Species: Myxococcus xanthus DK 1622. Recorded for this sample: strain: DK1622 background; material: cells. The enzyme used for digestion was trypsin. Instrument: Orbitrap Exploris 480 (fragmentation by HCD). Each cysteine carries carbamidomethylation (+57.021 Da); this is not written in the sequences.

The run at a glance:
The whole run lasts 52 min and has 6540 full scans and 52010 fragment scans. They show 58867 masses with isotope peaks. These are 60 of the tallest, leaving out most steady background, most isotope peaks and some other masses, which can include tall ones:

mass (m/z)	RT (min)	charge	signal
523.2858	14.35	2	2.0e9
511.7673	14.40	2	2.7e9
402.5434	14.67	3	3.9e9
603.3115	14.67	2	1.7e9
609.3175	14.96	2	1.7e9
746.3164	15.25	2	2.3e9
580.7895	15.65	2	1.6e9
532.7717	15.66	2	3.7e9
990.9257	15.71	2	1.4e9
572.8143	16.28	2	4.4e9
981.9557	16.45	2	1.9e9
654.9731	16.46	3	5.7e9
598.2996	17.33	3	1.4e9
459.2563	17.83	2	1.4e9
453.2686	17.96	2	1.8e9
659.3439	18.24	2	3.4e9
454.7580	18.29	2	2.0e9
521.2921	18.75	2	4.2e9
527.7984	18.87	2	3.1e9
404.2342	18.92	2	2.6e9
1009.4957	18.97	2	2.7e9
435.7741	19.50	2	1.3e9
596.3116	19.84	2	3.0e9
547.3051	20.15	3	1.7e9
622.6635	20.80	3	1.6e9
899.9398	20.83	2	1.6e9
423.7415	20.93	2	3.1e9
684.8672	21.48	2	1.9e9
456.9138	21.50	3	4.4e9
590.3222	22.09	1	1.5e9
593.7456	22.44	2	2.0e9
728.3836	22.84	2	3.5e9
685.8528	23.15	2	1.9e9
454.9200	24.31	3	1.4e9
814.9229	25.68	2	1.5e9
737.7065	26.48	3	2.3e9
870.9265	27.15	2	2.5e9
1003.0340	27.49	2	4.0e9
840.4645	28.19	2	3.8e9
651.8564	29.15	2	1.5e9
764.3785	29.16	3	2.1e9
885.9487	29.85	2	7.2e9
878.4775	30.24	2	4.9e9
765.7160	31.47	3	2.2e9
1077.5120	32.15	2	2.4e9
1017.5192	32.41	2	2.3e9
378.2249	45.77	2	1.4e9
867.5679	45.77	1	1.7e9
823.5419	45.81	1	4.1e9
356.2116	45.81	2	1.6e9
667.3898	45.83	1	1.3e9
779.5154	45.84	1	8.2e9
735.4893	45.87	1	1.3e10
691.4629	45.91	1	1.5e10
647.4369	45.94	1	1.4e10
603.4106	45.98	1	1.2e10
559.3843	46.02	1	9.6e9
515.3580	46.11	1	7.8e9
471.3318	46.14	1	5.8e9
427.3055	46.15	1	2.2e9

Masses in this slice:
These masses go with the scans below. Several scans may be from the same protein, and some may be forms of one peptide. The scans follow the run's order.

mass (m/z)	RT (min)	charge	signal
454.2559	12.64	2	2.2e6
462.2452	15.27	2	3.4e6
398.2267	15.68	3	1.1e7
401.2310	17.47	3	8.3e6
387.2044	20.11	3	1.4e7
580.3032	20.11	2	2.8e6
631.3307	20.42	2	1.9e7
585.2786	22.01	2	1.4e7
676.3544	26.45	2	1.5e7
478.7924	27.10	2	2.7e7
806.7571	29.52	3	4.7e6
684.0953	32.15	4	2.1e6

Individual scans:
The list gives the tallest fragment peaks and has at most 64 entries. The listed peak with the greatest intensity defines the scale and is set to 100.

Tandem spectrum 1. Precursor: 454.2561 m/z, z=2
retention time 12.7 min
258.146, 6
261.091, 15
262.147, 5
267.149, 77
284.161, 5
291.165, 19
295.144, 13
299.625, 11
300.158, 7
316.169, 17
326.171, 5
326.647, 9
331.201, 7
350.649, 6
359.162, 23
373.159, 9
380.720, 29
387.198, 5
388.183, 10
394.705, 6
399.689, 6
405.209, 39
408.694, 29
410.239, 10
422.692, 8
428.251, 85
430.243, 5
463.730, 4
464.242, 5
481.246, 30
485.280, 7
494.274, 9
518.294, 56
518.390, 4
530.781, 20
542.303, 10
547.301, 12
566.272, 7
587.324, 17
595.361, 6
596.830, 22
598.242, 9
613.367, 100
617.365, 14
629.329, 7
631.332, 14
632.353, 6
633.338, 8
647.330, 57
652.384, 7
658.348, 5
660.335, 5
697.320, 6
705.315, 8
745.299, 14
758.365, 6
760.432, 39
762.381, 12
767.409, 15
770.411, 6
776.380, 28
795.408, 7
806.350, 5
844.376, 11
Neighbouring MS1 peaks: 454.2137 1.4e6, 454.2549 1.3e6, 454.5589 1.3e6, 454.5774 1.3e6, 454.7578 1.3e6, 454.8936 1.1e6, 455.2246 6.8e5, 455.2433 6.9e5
Best candidate: FFGKPPSK
Confidence in the match: 0.95
Source protein: Hsp70 family protein (HNV28_31390, A0A4Y6CB48)
Peak assignments: 267.149: a2; 295.144: b2; 331.201: y3; 380.720: y7 2+; 410.239: y4-H2O; 428.251: y4; 430.243: internal FGKP; 595.361: y6-H2O; 613.367: y6; 760.432: y7
Probable co-eluting peptide: GKHCDFVINSGK, charge 3, m/z 454.56; its peaks: 291.165: y3; 405.209: y4; 518.294: y5; 598.242: b5; 617.365: y6; 844.376: b7

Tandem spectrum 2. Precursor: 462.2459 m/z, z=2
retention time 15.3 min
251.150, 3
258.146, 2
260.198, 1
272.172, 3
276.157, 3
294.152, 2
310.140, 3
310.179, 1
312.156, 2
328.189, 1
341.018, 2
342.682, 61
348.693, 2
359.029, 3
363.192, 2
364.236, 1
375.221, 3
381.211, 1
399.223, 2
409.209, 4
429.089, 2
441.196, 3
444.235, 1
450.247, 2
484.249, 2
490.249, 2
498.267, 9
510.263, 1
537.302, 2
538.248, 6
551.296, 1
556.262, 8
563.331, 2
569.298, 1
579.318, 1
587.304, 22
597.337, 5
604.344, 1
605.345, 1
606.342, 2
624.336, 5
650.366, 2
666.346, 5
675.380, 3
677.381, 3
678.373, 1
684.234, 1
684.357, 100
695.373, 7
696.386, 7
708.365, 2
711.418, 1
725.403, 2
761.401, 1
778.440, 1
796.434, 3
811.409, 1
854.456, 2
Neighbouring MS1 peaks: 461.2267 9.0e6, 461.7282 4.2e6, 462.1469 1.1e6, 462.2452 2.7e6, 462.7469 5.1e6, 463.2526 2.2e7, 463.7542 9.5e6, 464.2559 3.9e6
Best candidate: EVASNYLK
Confidence in the match: 0.90
Source protein: Hsp70 family protein (HNV28_31390, A0A4Y6CB48)
Peak assignments: 260.198: y2; 537.302: y4; 624.336: y5; 695.373: y6

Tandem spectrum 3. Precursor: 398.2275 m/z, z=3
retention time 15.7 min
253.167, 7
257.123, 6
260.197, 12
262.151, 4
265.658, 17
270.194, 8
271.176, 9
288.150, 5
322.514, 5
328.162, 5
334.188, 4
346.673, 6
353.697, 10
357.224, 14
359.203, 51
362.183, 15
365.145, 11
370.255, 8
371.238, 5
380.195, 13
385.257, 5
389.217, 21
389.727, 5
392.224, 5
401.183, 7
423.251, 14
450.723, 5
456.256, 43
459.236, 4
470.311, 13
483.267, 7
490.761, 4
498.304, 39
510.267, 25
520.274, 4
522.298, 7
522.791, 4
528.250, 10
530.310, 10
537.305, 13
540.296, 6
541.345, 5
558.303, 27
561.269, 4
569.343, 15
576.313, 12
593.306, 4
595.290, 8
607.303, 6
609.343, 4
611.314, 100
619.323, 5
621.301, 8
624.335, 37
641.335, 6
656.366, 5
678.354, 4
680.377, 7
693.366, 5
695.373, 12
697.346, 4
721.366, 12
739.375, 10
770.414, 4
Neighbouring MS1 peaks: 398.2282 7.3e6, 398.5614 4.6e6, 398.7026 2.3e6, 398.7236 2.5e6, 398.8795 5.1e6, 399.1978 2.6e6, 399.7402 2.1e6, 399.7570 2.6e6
Against scan 2, this peptide measures about 269.18 Da heavier. Shared peaks include that scan's y2, y4, y5 and y6.
Best candidate: IREVASNYLK
Confidence in the match: 0.99
Source protein: Hsp70 family protein (HNV28_31390, A0A4Y6CB48)
Peak assignments: 253.167: b2-NH3; 260.197: y2; 270.194: b2; 365.145: internal SNY; 371.238: a3; 389.217: y7-NH3 2+; 392.224: parent-H2O 3+; 456.256: internal REVA; 470.311: a4; 498.304: b4; 520.274: y4-NH3; 537.305: y4; 540.296: y9 2+; 541.345: a5; 569.343: b5; 607.303: y5-NH3; 624.335: y5; 656.366: b6; 678.354: y6-NH3; 695.373: y6; 770.414: b7

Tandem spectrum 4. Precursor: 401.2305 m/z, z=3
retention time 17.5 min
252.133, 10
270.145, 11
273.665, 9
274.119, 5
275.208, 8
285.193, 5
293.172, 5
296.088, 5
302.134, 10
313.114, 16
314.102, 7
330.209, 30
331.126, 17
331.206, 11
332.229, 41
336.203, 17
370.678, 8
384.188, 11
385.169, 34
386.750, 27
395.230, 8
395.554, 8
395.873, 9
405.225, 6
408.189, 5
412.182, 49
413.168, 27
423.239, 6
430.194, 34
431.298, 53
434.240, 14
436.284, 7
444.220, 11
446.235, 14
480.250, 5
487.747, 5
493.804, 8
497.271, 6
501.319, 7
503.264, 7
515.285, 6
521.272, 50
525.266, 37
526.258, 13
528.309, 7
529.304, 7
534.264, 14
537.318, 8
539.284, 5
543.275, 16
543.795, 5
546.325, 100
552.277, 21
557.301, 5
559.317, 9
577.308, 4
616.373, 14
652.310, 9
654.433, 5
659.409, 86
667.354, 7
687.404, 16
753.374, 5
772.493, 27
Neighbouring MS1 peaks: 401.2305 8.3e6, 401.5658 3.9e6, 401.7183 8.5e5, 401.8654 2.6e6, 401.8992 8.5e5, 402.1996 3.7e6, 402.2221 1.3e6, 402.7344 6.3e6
Best candidate: QSDVILDVGKK
Confidence in the match: 0.99
Source protein: Hsp70 family protein (HNV28_31390, A0A4Y6CB48)
Peak assignments: 273.665: y5 2+; 275.208: y2; 285.193: internal VGK; 302.134: internal SDV; 313.114: b3-H2O; 314.102: b3-NH3; 330.209: y6 2+; 331.126: b3; 332.229: y3; 386.750: y7 2+; 395.230: parent-H2O 3+; 395.554: parent-NH3 3+; 412.182: b4-H2O; 413.168: b4-NH3; 430.194: b4; 431.298: y4; 436.284: y8 2+; 515.285: a5; 525.266: b5-H2O; 528.309: y5-H2O; 537.318: y10 2+; 543.275: b5; 546.325: y5; 659.409: y6; 753.374: b7-H2O; 772.493: y7

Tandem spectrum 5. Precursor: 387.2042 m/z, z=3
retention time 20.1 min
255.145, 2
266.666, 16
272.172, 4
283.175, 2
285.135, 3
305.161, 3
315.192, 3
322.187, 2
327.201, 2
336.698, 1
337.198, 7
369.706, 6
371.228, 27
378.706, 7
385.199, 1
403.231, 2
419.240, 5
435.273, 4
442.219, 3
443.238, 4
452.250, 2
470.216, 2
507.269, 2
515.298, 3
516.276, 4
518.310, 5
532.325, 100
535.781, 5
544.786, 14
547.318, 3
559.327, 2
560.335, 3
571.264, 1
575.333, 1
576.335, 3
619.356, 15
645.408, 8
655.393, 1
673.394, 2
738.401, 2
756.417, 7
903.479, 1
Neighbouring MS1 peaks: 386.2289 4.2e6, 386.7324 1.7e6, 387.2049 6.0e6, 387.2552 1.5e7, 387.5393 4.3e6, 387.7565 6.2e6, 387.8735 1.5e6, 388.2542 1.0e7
Best candidate: AGGAFHTVFPR
Confidence in the match: 0.99
Source protein: Hsp70 family protein (HNV28_31390, A0A4Y6CB48)
Peak assignments: 255.145: y2-NH3; 272.172: y2; 369.706: y6-H2O 2+; 419.240: y3; 443.238: y7-H2O 2+; 452.250: y7 2+; 507.269: y9-H2O 2+; 516.276: y9 2+; 518.310: y4; 535.781: y10-H2O 2+; 544.786: y10 2+; 619.356: y5; 738.401: y6-H2O; 756.417: y6; 903.479: y7

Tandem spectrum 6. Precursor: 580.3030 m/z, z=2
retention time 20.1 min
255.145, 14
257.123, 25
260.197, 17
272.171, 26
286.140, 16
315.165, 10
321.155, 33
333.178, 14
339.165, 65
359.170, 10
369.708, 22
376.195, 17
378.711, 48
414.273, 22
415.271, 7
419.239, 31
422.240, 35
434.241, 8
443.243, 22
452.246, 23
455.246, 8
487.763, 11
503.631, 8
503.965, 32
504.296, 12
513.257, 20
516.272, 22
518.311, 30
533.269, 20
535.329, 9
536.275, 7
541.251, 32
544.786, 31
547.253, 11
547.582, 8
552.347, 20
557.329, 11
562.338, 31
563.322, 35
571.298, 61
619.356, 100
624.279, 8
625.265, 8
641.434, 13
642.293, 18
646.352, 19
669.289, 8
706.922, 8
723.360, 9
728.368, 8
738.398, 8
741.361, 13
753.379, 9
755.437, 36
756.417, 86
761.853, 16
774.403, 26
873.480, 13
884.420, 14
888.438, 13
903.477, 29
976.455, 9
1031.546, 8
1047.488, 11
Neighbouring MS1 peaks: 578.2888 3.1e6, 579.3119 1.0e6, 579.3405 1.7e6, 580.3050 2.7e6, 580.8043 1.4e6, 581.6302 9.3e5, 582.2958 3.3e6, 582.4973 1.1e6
The same neutral mass as scan 5, in a different charge state and at about the same time. Shared peaks include scan 5's y3, y4, y5, y6, y7, y7 2+, y9 2+ and y10 2+.
Best candidate: AGGAFHTVFPR
Confidence in the match: 0.99
Source protein: Hsp70 family protein (HNV28_31390, A0A4Y6CB48)
Peak assignments: 255.145: y2-NH3; 257.123: b4; 272.171: y2; 369.708: y6-H2O 2+; 378.711: y6 2+; 419.239: y3; 443.243: y7-H2O 2+; 452.246: y7 2+; 487.763: y8 2+; 513.257: a6; 516.272: y9 2+; 518.311: y4; 536.275: y10-NH3 2+; 541.251: b6; 544.786: y10 2+; 571.298: parent-H2O 2+; 619.356: y5; 624.279: b7-H2O; 642.293: b7; 723.360: b8-H2O; 738.398: y6-H2O; 741.361: b8; 756.417: y6; 888.438: b9; 903.477: y7; 1031.546: y9

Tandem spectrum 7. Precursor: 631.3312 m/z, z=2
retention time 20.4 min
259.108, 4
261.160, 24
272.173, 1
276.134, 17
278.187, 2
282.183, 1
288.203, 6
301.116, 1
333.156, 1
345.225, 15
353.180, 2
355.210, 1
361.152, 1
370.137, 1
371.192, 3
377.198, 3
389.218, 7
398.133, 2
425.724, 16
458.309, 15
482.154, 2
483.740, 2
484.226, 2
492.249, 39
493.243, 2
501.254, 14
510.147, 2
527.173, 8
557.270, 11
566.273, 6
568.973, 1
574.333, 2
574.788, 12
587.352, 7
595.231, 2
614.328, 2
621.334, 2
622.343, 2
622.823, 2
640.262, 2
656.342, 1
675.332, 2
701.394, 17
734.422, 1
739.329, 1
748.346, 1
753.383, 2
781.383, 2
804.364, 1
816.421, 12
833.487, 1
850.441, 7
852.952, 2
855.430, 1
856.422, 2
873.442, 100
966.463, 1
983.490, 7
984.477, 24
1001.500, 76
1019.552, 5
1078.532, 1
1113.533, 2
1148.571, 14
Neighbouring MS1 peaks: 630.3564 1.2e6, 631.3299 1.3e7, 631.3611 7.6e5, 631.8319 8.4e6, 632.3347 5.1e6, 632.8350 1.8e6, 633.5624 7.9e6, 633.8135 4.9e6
Best candidate: IFQGDNELVAR
Confidence in the match: 0.99
Source protein: Hsp70 family protein (HNV28_31390, A0A4Y6CB48)
Peak assignments: 261.160: b2; 276.134: internal FQ; 301.116: internal QGD; 333.156: internal FQG; 345.225: y3; 389.218: b3; 458.309: y4; 492.249: y9-H2O 2+; 501.254: y9 2+; 566.273: y10-NH3 2+; 574.788: y10 2+; 587.352: y5; 622.823: parent-NH3 2+; 701.394: y6; 816.421: y7; 855.430: y8-H2O; 856.422: y8-NH3; 873.442: y8; 983.490: y9-H2O; 984.477: y9-NH3; 1001.500: y9; 1148.571: y10

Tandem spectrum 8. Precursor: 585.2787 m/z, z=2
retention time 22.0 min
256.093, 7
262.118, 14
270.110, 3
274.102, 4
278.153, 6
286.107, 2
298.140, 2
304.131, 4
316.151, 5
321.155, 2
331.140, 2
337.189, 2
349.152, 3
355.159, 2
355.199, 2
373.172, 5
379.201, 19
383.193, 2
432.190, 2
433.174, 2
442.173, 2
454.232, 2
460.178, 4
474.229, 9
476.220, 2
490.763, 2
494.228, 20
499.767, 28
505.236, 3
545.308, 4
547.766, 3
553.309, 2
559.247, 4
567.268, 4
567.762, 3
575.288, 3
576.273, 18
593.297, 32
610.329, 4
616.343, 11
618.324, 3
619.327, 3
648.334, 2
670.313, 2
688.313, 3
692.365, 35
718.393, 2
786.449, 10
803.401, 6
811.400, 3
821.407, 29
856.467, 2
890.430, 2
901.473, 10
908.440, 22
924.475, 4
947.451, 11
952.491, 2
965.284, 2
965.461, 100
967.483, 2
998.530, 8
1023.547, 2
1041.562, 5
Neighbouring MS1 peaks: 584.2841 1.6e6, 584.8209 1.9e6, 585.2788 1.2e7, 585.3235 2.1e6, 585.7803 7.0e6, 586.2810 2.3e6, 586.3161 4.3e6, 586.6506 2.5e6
Best candidate: GFGSEVVDTMK
Confidence in the match: 0.99
Source protein: Hsp70 family protein (HNV28_31390, A0A4Y6CB48)
Peak assignments: 256.093: internal GSE-H2O; 262.118: b3; 274.102: internal GSE; 278.153: y2; 298.140: internal SEV-H2O; 316.151: internal SEV; 321.155: a4; 331.140: b4-H2O; 349.152: b4; 373.172: internal GSEV; 379.201: y3; 460.178: b5-H2O; 474.229: y9-H2O 2+; 476.220: y4-H2O; 494.228: y4; 547.766: y10-H2O 2+; 559.247: b6-H2O; 575.288: y5-H2O; 576.273: parent-H2O 2+; 593.297: y5; 692.365: y6; 803.401: y7-H2O; 821.407: y7; 890.430: y8-H2O; 908.440: y8; 947.451: y9-H2O; 965.461: y9
Probable co-eluting peptide: AVPDGLAEQLR, charge 2, m/z 584.82; its peaks: 383.193: b4; 545.308: y4; 616.343: y5; 786.449: y7; 901.473: y8; 998.530: y9

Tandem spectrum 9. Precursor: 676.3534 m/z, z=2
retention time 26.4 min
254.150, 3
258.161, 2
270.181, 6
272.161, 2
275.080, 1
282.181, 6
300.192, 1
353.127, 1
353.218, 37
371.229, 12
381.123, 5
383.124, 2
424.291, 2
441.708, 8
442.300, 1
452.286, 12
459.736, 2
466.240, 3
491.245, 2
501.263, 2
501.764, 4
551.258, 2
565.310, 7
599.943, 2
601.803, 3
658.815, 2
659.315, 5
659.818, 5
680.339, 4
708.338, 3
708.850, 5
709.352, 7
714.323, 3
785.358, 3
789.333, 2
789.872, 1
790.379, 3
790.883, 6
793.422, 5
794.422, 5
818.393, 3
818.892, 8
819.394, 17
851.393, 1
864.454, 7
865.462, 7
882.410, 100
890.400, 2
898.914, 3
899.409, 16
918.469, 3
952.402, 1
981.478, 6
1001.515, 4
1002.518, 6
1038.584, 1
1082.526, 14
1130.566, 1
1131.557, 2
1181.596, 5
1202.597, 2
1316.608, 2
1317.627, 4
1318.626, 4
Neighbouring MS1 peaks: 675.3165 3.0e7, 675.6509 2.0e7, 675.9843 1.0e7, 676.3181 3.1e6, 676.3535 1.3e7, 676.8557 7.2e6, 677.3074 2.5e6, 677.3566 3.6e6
Best candidate: AVVTVPAYFNDR
Confidence in the match: 0.99
Source protein: Hsp70 family protein (HNV28_31390, A0A4Y6CB48)
Peak assignments: 270.181: b3; 282.181: internal VVT-H2O; 300.192: internal VVT; 353.218: b4-H2O; 371.229: b4; 441.708: y7 2+; 452.286: b5-H2O; 491.245: y8 2+; 551.258: y4; 714.323: y5; 785.358: y6; 882.410: y7; 981.478: y8; 1082.526: y9; 1181.596: y10
Probable co-eluting peptide: GGICGYVDAEHALDVGYAR, charge 3, m/z 674.98; its peaks: 466.240: y4; 565.310: y5; 680.339: y6; 793.422: y7; 864.454: y8; 1001.515: y9; 1130.566: y10

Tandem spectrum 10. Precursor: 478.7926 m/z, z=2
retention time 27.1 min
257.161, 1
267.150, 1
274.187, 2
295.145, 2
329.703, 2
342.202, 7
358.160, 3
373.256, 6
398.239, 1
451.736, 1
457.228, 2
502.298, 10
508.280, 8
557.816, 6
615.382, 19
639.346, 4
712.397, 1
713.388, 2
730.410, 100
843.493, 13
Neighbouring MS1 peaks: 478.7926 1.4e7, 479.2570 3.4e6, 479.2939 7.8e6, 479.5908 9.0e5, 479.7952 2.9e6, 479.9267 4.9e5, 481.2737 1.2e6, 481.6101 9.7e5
Best candidate: LIDLEVVR
Confidence in the match: 0.99
Source protein: Hsp70 family protein (HNV28_31390, A0A4Y6CB48)
Peak assignments: 257.161: y2-NH3; 274.187: y2; 342.202: b3; 358.160: internal DLE; 373.256: y3; 457.228: internal DLEV; 502.298: y4; 615.382: y5; 712.397: y6-H2O; 713.388: y6-NH3; 730.410: y6; 843.493: y7

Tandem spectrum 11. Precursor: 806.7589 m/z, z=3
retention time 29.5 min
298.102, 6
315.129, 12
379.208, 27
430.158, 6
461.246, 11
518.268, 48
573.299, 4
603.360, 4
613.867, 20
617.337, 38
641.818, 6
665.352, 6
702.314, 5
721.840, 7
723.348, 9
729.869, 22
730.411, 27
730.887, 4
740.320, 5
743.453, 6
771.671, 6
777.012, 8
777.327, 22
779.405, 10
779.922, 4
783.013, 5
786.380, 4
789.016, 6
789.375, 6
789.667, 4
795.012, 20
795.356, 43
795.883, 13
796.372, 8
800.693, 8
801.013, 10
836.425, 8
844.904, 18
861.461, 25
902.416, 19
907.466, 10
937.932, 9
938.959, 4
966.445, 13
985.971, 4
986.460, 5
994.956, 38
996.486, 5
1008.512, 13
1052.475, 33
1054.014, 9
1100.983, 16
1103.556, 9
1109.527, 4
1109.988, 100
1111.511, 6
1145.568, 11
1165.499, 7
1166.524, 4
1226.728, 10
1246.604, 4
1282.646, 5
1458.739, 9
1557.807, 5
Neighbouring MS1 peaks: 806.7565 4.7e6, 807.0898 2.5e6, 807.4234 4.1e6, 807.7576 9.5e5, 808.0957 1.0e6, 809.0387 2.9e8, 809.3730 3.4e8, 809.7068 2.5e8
Best candidate: VLVDSGLSTKDVDEVMLVGGQTR
Confidence in the match: 0.90
Source protein: Hsp70 family protein (HNV28_31390, A0A4Y6CB48)
Peak assignments: 461.246: y4; 518.268: y5; 617.337: y6; 665.352: b13 2+; 729.869: b14 2+; 779.405: b15 2+; 861.461: y8; 1054.014: y20 2+; 1103.556: y21 2+; 1458.739: b14; 1557.807: b15

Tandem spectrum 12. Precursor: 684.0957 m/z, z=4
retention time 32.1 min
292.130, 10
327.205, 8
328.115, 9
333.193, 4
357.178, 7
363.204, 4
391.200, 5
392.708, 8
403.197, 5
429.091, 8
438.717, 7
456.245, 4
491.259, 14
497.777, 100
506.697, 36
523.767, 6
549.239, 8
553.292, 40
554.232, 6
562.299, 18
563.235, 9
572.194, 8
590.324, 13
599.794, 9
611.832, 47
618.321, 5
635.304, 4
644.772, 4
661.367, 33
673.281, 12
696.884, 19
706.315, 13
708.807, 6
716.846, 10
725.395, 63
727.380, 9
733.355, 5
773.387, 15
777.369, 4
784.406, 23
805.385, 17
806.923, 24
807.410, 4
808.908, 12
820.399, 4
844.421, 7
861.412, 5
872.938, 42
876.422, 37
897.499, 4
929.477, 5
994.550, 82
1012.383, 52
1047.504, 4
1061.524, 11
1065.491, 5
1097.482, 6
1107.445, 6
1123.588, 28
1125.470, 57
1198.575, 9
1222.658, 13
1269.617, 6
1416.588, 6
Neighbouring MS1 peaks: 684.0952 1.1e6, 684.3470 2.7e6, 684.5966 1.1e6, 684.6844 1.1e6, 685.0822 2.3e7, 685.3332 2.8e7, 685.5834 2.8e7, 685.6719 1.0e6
Best candidate: GVHPDEAVAIGAALYAHSLQDDTNLR
Confidence in the match: 0.99
Source protein: Hsp70 family protein (HNV28_31390, A0A4Y6CB48)
Peak assignments: 357.178: internal LQD; 403.197: b8 2+; 438.717: b9 2+; 523.767: b11 2+; 599.794: y10 2+; 618.321: y5; 706.315: b7; 716.846: y12 2+; 733.355: y6; 773.387: y13 2+; 805.385: b8; 808.908: y14 2+; 844.421: y15 2+; 861.412: y7; 872.938: y16 2+; 876.422: b9; 929.477: y17 2+; 1061.524: y9; 1198.575: y10; 1269.617: y11
Probable co-eluting peptide: MMGHDLPDDLYGAVVEPLGHVSAASR, charge 4, m/z 685.08; its peaks: 491.259: y5; 572.194: b5; 590.324: y6; 727.380: y7; 784.406: y8; 994.550: y10; 1012.383: b9; 1123.588: y11; 1125.470: b10; 1222.658: y12; 1416.588: b13

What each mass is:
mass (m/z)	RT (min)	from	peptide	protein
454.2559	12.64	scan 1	FFGKPPSK	Hsp70 family protein (A0A4Y6CB48)
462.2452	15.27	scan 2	EVASNYLK	Hsp70 family protein (A0A4Y6CB48)
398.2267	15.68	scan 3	IREVASNYLK	Hsp70 family protein (A0A4Y6CB48)
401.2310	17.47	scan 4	QSDVILDVGKK	Hsp70 family protein (A0A4Y6CB48)
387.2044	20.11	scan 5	AGGAFHTVFPR	Hsp70 family protein (A0A4Y6CB48)
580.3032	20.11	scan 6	AGGAFHTVFPR	Hsp70 family protein (A0A4Y6CB48)
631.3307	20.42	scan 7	IFQGDNELVAR	Hsp70 family protein (A0A4Y6CB48)
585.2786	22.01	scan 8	GFGSEVVDTMK	Hsp70 family protein (A0A4Y6CB48)
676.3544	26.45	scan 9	AVVTVPAYFNDR	Hsp70 family protein (A0A4Y6CB48)
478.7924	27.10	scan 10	LIDLEVVR	Hsp70 family protein (A0A4Y6CB48)
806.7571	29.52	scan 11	VLVDSGLSTKDVDEVMLVGGQTR	Hsp70 family protein (A0A4Y6CB48)
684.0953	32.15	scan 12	GVHPDEAVAIGAALYAHSLQDDTNLR	Hsp70 family protein (A0A4Y6CB48)

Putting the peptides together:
- Scans 1, 2, 3, 4, 5, 6, 7, 8, 9, 10, 11 and 12: 11 peptides of Hsp70 family protein (HNV28_31390, A0A4Y6CB48). These scans cover residues 79-89, 101-111, 126-135, 141-152, 163-170, 322-344, 355-388, 404-414 and 440-450 of its 506 residues.